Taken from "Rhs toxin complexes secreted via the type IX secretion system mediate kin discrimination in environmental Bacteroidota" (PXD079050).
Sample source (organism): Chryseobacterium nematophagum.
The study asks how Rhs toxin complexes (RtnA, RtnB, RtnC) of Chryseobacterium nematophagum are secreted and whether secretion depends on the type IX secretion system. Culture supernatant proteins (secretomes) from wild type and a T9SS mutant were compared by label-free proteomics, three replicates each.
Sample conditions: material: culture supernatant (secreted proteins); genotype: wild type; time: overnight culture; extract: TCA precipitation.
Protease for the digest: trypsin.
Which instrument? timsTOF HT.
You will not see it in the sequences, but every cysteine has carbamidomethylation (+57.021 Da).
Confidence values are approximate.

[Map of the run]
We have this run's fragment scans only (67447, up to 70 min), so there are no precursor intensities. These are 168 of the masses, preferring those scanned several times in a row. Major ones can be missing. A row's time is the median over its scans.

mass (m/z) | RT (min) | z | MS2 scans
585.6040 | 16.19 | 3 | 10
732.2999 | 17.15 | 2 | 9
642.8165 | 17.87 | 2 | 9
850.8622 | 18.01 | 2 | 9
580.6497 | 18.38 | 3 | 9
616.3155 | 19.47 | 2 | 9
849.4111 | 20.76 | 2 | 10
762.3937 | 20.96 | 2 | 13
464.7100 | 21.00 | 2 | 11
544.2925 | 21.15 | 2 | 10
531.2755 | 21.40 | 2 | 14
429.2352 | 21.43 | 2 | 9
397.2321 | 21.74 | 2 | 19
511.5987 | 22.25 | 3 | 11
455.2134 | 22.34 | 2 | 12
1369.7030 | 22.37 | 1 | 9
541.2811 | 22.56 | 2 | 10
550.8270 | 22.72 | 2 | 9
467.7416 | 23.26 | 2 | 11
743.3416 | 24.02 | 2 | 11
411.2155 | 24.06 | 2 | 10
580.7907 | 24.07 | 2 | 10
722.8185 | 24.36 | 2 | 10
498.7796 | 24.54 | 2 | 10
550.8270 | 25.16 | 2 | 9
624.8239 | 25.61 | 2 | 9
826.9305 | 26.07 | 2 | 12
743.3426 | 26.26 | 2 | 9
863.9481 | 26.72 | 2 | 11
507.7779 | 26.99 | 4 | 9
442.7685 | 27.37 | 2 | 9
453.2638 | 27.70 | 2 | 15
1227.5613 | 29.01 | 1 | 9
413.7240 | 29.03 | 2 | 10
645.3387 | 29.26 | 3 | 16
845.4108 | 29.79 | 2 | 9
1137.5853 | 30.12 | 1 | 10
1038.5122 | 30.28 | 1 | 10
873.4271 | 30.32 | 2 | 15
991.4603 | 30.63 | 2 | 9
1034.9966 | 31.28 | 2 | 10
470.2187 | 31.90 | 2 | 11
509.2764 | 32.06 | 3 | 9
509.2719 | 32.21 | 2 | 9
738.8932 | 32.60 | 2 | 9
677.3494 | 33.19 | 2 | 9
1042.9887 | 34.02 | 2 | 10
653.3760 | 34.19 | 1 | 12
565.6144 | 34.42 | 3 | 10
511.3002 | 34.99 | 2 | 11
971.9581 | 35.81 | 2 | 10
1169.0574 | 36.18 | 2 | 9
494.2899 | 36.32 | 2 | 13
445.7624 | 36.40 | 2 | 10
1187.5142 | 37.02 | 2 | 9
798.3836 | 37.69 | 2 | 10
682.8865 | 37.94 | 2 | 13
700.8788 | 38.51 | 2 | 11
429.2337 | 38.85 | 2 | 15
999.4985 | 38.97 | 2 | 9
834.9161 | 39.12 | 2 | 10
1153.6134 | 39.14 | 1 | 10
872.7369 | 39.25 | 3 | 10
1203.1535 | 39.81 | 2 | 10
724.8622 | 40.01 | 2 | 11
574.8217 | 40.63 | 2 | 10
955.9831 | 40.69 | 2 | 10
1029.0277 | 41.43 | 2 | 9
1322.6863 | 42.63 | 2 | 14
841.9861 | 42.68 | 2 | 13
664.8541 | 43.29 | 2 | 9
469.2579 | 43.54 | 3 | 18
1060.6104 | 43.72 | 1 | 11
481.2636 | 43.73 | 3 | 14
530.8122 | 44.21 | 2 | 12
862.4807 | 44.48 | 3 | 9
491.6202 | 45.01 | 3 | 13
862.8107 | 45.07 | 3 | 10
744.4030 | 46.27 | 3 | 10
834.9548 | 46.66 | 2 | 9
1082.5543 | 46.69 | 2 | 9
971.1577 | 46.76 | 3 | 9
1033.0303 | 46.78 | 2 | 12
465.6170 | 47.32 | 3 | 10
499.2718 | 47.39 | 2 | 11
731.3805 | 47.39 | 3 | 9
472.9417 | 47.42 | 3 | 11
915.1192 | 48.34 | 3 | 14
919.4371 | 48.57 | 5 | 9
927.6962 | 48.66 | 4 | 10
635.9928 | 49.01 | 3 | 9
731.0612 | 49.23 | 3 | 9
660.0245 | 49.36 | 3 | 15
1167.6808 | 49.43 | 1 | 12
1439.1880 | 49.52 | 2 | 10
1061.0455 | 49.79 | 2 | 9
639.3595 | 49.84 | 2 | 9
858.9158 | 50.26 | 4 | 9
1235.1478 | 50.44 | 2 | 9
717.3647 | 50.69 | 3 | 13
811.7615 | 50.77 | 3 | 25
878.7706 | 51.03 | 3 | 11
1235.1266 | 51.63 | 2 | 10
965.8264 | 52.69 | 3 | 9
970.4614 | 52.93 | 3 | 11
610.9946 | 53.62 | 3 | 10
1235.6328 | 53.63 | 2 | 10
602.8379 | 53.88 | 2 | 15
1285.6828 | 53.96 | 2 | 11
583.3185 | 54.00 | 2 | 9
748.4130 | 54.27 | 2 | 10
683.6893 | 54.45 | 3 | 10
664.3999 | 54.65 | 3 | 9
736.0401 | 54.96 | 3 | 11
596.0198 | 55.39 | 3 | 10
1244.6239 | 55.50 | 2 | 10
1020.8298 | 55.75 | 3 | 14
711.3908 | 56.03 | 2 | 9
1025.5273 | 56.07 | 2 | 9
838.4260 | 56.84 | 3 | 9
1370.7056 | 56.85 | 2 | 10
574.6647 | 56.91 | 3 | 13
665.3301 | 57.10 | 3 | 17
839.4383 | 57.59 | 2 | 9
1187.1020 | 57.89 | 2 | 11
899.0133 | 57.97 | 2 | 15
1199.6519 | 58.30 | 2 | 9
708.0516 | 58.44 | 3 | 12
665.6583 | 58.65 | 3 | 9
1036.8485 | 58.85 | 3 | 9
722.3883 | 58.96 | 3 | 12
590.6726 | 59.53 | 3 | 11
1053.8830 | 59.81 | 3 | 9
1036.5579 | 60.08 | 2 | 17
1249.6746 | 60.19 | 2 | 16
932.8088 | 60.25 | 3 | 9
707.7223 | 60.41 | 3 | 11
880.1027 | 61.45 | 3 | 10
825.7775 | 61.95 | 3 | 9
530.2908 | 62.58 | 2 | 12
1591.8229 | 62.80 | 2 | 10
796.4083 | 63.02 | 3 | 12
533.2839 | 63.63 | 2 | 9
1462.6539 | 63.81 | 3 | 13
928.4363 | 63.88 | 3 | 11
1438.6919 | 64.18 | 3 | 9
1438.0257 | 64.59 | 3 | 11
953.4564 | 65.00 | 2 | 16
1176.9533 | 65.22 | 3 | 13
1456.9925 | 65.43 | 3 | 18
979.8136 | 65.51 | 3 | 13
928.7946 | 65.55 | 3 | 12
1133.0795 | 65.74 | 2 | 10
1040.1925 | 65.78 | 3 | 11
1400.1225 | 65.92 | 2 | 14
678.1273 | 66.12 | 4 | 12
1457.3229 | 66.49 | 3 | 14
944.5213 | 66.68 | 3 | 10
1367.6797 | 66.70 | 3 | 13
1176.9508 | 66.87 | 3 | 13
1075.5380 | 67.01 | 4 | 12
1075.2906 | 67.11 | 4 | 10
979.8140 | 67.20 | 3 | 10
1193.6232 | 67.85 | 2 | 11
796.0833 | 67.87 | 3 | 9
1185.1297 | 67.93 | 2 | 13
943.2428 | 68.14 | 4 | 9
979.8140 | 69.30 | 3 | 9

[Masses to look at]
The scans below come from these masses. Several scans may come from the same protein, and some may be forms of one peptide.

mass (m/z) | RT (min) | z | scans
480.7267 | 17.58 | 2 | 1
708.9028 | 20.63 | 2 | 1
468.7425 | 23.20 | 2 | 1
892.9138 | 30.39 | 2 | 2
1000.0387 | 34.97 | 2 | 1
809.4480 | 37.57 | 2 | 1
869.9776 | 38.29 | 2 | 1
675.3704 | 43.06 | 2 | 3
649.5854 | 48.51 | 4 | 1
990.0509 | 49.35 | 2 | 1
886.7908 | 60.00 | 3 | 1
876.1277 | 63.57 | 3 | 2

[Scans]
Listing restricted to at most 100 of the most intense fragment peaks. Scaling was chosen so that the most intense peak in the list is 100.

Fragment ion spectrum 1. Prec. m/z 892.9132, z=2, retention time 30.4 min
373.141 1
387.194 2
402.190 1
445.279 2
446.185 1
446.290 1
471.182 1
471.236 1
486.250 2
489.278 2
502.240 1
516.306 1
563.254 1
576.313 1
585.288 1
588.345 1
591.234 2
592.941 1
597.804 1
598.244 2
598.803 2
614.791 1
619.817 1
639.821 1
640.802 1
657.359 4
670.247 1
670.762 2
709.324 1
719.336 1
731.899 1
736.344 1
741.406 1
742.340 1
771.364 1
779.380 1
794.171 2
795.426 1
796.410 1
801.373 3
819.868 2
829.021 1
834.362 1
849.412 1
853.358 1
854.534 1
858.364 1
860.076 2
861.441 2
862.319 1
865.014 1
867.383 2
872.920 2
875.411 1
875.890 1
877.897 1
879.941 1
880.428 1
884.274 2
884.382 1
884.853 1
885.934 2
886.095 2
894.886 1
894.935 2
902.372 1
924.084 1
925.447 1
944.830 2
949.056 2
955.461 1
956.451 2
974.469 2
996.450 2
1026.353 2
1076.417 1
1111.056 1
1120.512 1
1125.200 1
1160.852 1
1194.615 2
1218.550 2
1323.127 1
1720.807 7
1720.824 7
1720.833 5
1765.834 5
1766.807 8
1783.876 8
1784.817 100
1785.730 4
Candidates, best first:
  SPENYKDFM(ox)PDGLQK [90%]
Protein: SRPBCC family protein (D1631_08195, A0A3M7TEG5)
Ions assigned:
445.28	y4
591.23	b5
597.80	y10²⁺
657.36	y6
719.34	b6
736.34	y12²⁺
819.87	b14²⁺
834.36	b7
849.41	y14²⁺
884.38	parent-NH3²⁺
1784.82	parent

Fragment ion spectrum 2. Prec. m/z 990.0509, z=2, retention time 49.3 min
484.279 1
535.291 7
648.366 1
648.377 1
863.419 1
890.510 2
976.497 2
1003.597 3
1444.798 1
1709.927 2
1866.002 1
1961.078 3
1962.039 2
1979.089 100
Candidates, best first:
  IGVVDTDYILNKLPQYK [99%]
Protein: OmpH family outer membrane protein (D1631_04800, A0A3M7TJK4)
Ions assigned:
484.28	b5
535.29	y4
648.37	y5
863.42	b8
890.51	y7
976.50	b9
1003.60	y8
1444.80	b13
1709.93	y14
1866.00	y16
1979.09	parent

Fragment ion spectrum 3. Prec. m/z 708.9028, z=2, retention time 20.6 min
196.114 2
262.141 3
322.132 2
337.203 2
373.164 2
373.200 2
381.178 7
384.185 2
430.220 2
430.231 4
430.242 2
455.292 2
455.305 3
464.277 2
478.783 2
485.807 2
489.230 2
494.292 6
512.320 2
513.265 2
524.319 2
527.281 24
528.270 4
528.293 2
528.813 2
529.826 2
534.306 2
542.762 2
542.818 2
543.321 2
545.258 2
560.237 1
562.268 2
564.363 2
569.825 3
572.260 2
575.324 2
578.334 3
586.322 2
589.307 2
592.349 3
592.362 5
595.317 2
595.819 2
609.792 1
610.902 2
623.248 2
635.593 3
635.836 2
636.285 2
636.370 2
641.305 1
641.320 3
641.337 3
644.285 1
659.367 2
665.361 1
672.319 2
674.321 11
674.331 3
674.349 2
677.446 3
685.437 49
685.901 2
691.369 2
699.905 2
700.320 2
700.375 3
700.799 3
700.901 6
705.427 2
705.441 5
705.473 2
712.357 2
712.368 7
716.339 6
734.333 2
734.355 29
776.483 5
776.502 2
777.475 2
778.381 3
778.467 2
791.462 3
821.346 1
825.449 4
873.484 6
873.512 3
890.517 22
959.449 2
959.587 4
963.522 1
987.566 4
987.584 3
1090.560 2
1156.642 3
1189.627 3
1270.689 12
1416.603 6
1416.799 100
Candidates, best first: no confident match

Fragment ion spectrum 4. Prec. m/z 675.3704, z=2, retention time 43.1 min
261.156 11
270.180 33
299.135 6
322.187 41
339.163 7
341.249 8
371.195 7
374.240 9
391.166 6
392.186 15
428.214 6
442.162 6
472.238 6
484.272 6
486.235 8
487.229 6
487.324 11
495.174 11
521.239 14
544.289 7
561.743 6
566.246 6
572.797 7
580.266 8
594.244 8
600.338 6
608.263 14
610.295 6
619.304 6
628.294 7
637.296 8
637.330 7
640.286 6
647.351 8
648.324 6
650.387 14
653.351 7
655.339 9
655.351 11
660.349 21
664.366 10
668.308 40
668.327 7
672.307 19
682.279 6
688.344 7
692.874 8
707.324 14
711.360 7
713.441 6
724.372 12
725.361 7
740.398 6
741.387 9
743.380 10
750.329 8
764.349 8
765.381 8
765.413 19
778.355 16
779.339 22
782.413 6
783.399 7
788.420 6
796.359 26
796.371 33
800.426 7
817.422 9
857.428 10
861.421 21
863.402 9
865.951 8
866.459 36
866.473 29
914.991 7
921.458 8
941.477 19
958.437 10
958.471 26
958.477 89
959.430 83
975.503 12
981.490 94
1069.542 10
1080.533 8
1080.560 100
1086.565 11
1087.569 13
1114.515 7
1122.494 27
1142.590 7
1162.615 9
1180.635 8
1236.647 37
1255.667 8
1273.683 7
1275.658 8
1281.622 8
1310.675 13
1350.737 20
Compared with scan 2, this peptide measures about 629.36 Da lighter. The peaks in common include scan 2's b5. Moved by the same mass: scan 2's y7 to 261.16 (y2 here), y8 to 374.24 (y3 here), y14 to 1080.56 (y9 here), y16 to 1236.65 (y11 here).
Candidates, best first:
  IGVVDTDYILNK [99%]
Protein: OmpH family outer membrane protein (D1631_04800, A0A3M7TJK4)
Ions assigned:
261.16	y2
270.18	b3
371.20	internal-GVVD
374.24	y3
484.27	b5
487.32	y4
495.17	internal-DTDY
650.39	y5
765.41	y6
866.46	y7
981.49	y8
1080.56	y9
1236.65	y11
Probable co-eluting peptide: DLYYQFENMK, charge 2, m/z 675.81; its peaks: y4 521.24, y5 668.31, y6 796.37, y7 959.43, y8 1122.49

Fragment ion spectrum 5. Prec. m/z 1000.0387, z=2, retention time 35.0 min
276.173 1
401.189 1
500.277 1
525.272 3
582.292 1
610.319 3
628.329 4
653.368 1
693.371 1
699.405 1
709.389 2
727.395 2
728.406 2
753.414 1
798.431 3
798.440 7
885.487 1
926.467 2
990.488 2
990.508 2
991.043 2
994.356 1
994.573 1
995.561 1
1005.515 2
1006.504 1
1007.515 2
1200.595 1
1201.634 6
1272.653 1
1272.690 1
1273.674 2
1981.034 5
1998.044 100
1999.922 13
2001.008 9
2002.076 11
Candidates, best first:
  ETGIQVVAPVPSGAPAPGSHK [90%]
Protein: oxoglutarate dehydrogenase (succinyl-transferring) (D1632_12025, A0A3M7L816)
Ions assigned:
525.27	y5
610.32	b6-H2O
628.33	b6
693.37	y7
699.41	a7
709.39	b7-H2O
727.40	b7
798.44	b8
991.04	parent-H2O²⁺
994.57	b10
1005.52	y11
1201.63	y13
1272.65	y14

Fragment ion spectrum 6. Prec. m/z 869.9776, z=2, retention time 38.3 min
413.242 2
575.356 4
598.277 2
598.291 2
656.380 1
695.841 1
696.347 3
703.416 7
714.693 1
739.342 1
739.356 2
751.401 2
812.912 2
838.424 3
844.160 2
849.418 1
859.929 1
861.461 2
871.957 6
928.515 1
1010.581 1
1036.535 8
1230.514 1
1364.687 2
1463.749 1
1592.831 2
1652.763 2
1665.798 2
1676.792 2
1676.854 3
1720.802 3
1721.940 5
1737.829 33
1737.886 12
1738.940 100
Candidates, best first:
  KFVSLQPEIVSYNSK [90%]
Protein: Ecotin (D1632_08675, A0A3M7LAA9)
Ions assigned:
575.36	b5
598.28	y5
703.42	b6
861.46	parent-NH3²⁺
1036.54	y9
1364.69	y12
1463.75	y13
1592.83	b14
1738.94	parent

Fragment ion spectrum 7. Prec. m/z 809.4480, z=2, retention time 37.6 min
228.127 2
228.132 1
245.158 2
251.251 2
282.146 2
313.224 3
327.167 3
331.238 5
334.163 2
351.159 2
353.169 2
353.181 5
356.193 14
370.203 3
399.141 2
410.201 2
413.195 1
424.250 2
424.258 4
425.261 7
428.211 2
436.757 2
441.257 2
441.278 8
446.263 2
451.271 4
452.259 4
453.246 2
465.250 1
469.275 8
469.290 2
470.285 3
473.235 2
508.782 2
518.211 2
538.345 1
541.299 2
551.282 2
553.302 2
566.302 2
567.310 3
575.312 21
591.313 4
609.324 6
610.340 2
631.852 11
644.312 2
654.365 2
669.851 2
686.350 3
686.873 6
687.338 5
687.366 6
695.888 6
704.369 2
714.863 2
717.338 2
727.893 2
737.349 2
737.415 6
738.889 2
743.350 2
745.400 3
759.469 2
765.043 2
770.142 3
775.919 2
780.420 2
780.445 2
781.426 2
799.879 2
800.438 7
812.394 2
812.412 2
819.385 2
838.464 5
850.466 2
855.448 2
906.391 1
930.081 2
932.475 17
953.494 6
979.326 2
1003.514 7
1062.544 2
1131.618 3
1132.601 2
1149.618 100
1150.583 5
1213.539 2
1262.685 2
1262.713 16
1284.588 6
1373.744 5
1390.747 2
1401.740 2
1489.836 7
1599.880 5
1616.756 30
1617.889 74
Candidates, best first:
  GAVQLPVDTKYDLAK [99%]
Protein: oxoglutarate dehydrogenase (succinyl-transferring) (D1632_12025, A0A3M7L816)
Ions assigned:
228.13	b3
313.22	y3-H2O
331.24	y3
356.19	b4
446.26	y4
451.27	b5-H2O
452.26	b5-NH3
469.28	b5
541.30	internal-PVDTK
566.30	y10-H2O²⁺
575.31	y10²⁺
591.31	y5-H2O
609.32	y5
631.85	y11²⁺
686.87	y12-H2O²⁺
687.37	y12-NH3²⁺
695.89	y12²⁺
727.89	b14-NH3²⁺
737.42	y6
780.42	b8
781.43	b8 iso1
800.44	parent-H2O²⁺
838.46	y7
953.49	y8
1131.62	y10-H2O
1132.60	y10-NH3
1149.62	y10
1262.71	y11
1373.74	y12-NH3
1390.75	y12
1489.84	y13
1617.89	parent

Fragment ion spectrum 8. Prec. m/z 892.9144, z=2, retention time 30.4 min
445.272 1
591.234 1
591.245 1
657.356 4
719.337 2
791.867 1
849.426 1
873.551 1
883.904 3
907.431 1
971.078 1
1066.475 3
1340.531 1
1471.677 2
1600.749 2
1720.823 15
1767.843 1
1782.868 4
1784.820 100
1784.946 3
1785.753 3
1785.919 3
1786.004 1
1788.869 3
Same precursor as scan 1 and at about the same time. The peaks in common include that scan's b5, b6, y4 and y6.
Candidates, best first:
  SPENYKDFM(ox)PDGLQK [90%]
Protein: SRPBCC family protein (D1631_08195, A0A3M7TEG5)
Ions assigned:
445.27	y4
591.25	b5
657.36	y6
719.34	b6
791.87	y13-H2O²⁺
883.90	parent-H2O²⁺
1066.48	y9
1340.53	b11
1471.68	y12
1600.75	y13

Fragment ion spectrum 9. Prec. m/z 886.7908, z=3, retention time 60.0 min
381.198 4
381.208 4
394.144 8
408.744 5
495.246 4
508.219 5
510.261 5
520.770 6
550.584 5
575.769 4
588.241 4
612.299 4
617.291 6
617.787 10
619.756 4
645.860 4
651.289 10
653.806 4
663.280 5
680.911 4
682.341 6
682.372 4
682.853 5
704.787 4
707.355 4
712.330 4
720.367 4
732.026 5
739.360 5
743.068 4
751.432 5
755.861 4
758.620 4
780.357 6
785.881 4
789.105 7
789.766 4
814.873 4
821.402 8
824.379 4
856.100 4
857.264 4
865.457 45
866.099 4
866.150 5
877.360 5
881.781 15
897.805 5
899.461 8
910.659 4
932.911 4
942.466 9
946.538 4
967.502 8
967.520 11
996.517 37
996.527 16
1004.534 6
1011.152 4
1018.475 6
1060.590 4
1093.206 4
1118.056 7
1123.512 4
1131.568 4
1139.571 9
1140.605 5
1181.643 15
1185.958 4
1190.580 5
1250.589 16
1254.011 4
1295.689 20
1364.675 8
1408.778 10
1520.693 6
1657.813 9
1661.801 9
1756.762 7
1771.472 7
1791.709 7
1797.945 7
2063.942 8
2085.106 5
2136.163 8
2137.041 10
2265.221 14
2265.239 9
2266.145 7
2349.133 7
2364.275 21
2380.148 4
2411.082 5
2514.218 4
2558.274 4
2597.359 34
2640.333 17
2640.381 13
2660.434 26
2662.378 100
Candidates, best first:
  M(ox)M(ox)VEKPLQNFINTLTDKIEAYK [99%]
Protein: SRPBCC family protein (D1631_08195, A0A3M7TEG5)
Ions assigned:
381.21	y3
394.14	b3
495.25	b8²⁺
510.26	y4
617.29	b10-NH3²⁺
651.29	b5
682.34	b11²⁺
739.36	b12²⁺
751.43	y6
865.46	parent-CH4SO³⁺
899.46	y15²⁺
967.50	y8
1004.53	y17²⁺
1139.57	b19²⁺
1181.64	y10
1250.59	b10
1295.69	y11
1408.78	y12
1797.95	y15
2085.11	b18-CH4SO
2136.16	y18
2265.22	y19
2364.28	y20

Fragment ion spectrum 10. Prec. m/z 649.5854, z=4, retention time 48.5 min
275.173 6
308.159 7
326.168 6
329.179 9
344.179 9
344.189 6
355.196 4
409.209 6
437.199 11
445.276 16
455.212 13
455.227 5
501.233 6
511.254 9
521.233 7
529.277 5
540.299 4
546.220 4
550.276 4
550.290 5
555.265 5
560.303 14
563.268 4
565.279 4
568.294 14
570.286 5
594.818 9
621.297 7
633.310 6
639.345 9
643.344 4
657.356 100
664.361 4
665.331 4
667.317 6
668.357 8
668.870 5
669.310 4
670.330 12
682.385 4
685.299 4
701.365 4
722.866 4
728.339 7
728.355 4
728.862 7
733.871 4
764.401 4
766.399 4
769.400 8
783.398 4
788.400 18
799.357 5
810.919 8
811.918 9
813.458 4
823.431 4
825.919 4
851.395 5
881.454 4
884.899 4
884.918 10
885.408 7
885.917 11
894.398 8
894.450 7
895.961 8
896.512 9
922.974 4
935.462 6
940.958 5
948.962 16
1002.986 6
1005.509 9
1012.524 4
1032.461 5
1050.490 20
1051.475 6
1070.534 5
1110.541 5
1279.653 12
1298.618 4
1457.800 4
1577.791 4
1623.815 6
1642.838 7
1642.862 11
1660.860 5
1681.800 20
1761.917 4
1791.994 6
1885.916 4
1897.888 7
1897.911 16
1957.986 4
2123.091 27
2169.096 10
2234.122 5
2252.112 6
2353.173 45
Candidates, best first:
  ELTELLKSPENYKDFMPDGLQK [99%]
Protein: SRPBCC family protein (D1631_08195, A0A3M7TEG5)
Ions assigned:
275.17	y2
326.17	b3-H2O
329.18	y6²⁺
344.18	b3
445.28	y4
455.21	b4-H2O
511.25	internal-PDGLQ
521.23	internal-NYKD
560.30	y5
568.29	b5-H2O
639.35	y6-H2O
657.36	y6
728.36	y12²⁺
728.86	y12²⁺ iso1
764.40	b13-H2O²⁺
788.40	y7
884.92	y15²⁺
895.96	b15-NH3²⁺
896.51	b8-H2O
935.46	y8
948.96	y16²⁺
1005.51	y17²⁺
1050.49	y9
1642.84	b14-H2O
1660.86	b14
1681.80	y14
2123.09	y18
2234.12	y19-H2O
2252.11	y19
2353.17	y20

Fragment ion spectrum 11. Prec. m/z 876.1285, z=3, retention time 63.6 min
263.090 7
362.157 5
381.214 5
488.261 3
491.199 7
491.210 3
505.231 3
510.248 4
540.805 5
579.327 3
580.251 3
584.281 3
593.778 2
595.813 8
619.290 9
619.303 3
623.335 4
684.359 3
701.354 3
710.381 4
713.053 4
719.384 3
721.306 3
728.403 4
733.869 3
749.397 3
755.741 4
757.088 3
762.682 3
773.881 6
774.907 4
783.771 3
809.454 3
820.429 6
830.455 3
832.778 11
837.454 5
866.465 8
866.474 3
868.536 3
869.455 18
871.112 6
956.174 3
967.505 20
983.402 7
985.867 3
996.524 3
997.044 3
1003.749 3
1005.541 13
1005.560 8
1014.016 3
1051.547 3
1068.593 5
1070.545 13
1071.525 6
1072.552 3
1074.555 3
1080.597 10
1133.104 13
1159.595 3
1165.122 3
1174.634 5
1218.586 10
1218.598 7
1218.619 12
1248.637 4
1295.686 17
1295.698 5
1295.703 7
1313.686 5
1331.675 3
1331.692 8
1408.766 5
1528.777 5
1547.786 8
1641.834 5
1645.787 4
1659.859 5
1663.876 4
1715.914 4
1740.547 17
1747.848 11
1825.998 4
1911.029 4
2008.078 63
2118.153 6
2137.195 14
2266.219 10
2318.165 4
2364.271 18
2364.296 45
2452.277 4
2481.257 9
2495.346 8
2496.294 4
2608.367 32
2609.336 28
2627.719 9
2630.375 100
Compared with scan 9, the neutral mass is about 31.99 Da lighter. The peaks in common include scan 9's y3, y4, y8, y11, y12 and y20. Moved by the same mass: that scan's b3 to 362.16, b5 to 619.29, b10 to 1218.60.
Candidates, best first:
  MMVEKPLQNFINTLTDKIEAYK [99%]
Protein: SRPBCC family protein (D1631_08195, A0A3M7TEG5)
Ions assigned:
263.09	b2
362.16	b3
381.21	y3
491.20	b4
510.25	y4
540.81	y9²⁺
619.29	b5
623.34	y5
755.74	y19³⁺
773.88	b13²⁺
866.47	y7
967.51	y8
1068.59	y18²⁺
1071.53	b9
1080.60	y9
1133.10	y19²⁺
1218.60	b10
1295.69	y11
1313.69	b11-H2O
1331.69	b11
1408.77	y12
1528.78	b13-H2O
1641.83	b14-H2O
1659.86	b14
1911.03	y16
2008.08	y17
2118.15	y18-H2O
2364.27	y20
2495.35	y21

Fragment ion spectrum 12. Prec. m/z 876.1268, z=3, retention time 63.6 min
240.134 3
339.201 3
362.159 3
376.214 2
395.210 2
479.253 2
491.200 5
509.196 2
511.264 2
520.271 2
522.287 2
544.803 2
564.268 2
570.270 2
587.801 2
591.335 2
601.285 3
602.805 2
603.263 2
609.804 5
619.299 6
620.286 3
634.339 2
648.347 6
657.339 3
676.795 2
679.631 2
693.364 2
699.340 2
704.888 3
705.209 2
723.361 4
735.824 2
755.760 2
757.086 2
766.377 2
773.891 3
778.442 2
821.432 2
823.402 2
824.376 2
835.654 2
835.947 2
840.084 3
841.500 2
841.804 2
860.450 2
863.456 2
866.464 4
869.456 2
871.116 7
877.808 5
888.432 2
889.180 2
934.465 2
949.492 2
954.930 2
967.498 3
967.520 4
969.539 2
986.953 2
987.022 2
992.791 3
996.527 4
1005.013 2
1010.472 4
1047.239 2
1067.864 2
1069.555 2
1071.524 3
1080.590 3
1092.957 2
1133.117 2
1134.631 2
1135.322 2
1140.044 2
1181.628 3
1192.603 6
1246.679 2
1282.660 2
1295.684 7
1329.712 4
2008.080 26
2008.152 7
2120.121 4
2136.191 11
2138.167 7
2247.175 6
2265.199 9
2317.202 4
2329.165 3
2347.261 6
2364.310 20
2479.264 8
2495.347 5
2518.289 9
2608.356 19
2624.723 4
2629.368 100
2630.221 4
Same precursor as scan 11 and at about the same time. The peaks in common include that scan's y7, y8, y9, y11, y17, y19²⁺, y20 and y21.
Candidates, best first:
  MMVEKPLQNFINTLTDKIEAYK [99%]
Protein: SRPBCC family protein (D1631_08195, A0A3M7TEG5)
Ions assigned:
339.20	internal-PLQ
362.16	b3
376.21	y6²⁺
479.25	b8²⁺
491.20	b4
591.34	y10²⁺
601.29	b5-H2O
609.80	b10²⁺
619.30	b5
648.35	y11²⁺
657.34	b11-H2O²⁺
704.89	y12²⁺
723.36	b12²⁺
773.89	b13²⁺
821.43	b14-H2O²⁺
866.46	y7
949.49	y8-H2O
967.52	y8
1071.52	b9
1080.59	y9
1133.12	y19²⁺
1181.63	y10
1295.68	y11
2008.08	y17
2136.19	y18
2247.18	y19-H2O
2265.20	y19
2317.20	b20
2347.26	y20-NH3
2364.31	y20
2495.35	y21

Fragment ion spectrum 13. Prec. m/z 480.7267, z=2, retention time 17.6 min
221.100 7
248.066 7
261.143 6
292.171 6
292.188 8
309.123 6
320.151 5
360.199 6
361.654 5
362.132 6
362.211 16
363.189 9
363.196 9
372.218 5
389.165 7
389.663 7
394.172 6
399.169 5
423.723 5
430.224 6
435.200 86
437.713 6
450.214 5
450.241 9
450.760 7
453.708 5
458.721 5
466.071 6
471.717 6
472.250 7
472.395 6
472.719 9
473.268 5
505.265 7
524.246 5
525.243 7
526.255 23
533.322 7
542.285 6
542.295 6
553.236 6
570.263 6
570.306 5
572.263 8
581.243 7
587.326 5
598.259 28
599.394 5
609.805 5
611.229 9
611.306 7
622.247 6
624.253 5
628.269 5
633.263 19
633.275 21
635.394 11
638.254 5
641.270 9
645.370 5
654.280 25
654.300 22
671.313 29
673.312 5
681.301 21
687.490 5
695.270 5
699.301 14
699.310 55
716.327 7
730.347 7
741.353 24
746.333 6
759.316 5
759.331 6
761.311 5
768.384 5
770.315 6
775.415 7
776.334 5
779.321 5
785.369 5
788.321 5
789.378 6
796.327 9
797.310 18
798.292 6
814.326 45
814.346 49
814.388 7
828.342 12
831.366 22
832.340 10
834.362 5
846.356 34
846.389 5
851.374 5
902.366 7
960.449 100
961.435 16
Candidates, best first:
  RYDYTDK [95%]
Protein: OmpH family outer membrane protein (D1631_04800, A0A3M7TJK4)
Ions assigned:
292.17	a2
363.19	y3
435.20	b3
471.72	parent-H2O²⁺
526.26	y4
581.24	b4-NH3
598.26	b4
624.25	y5-NH3
641.27	y5
671.31	a5
681.30	b5-H2O
699.31	b5
796.33	b6-H2O
797.31	b6-NH3
814.35	b6
960.45	parent

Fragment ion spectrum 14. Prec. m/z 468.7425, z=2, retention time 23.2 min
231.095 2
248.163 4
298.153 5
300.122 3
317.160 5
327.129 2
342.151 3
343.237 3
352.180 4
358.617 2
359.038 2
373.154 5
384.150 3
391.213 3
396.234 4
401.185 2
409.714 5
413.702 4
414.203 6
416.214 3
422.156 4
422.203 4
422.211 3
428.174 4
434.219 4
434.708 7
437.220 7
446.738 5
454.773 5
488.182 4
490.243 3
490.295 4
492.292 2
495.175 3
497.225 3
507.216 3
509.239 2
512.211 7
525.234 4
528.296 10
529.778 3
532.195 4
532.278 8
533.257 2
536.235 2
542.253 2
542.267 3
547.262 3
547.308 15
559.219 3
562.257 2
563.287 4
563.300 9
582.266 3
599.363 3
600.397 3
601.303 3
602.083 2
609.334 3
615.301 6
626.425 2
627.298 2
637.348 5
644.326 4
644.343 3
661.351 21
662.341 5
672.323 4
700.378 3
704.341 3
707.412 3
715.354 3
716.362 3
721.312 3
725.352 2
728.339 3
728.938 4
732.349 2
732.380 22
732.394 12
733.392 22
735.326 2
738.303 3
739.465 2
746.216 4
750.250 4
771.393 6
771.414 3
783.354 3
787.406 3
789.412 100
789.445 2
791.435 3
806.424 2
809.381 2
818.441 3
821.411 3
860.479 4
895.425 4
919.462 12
Candidates, best first:
  FGANGEITK [99%]
Protein: OmpH family outer membrane protein (D1631_04800, A0A3M7TJK4)
Ions assigned:
248.16	y2
343.24	y3-H2O
373.15	b4-NH3
414.20	internal-NGEI
490.30	y4
547.31	y5
559.22	b6-NH3
644.33	y6-NH3
661.35	y6
715.35	y7-NH3
732.39	y7
771.39	y8-H2O
789.41	y8

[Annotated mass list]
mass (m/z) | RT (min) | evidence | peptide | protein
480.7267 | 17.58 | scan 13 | RYDYTDK | OmpH family outer membrane protein (A0A3M7TJK4)
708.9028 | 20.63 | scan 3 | unknown | -
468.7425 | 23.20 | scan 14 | FGANGEITK | OmpH family outer membrane protein (A0A3M7TJK4)
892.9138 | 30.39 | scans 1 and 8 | SPENYKDFM(ox)PDGLQK | SRPBCC family protein (A0A3M7TEG5)
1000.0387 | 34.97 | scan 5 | ETGIQVVAPVPSGAPAPGSHK | oxoglutarate dehydrogenase (succinyl-transferring) (A0A3M7L816)
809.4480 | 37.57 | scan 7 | GAVQLPVDTKYDLAK | oxoglutarate dehydrogenase (succinyl-transferring) (A0A3M7L816)
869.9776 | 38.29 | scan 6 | KFVSLQPEIVSYNSK | Ecotin (A0A3M7LAA9)
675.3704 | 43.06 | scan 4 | IGVVDTDYILNK | OmpH family outer membrane protein (A0A3M7TJK4)
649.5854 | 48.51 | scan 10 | ELTELLKSPENYKDFMPDGLQK | SRPBCC family protein (A0A3M7TEG5)
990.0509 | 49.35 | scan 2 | IGVVDTDYILNKLPQYK | OmpH family outer membrane protein (A0A3M7TJK4)
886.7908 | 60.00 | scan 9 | M(ox)M(ox)VEKPLQNFINTLTDKIEAYK | SRPBCC family protein (A0A3M7TEG5)
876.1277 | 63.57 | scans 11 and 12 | MMVEKPLQNFINTLTDKIEAYK | SRPBCC family protein (A0A3M7TEG5)

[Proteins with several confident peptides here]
- Scans 1, 8, 9, 10, 11 and 12: 3 peptides of SRPBCC family protein (D1631_08195, A0A3M7TEG5). These scans cover residues 16-37 and 108-129 of its 129 residues.
- Scans 2, 4, 13 and 14: 4 peptides of OmpH family outer membrane protein (D1631_04800, A0A3M7TJK4). These scans cover residues 24-40, 105-113 and 157-163 of its 184 residues.
- Scans 5 and 7: 2 peptides of oxoglutarate dehydrogenase (succinyl-transferring) (D1632_12025, A0A3M7L816). These scans cover residues 543-557 and 891-911 of its 938 residues.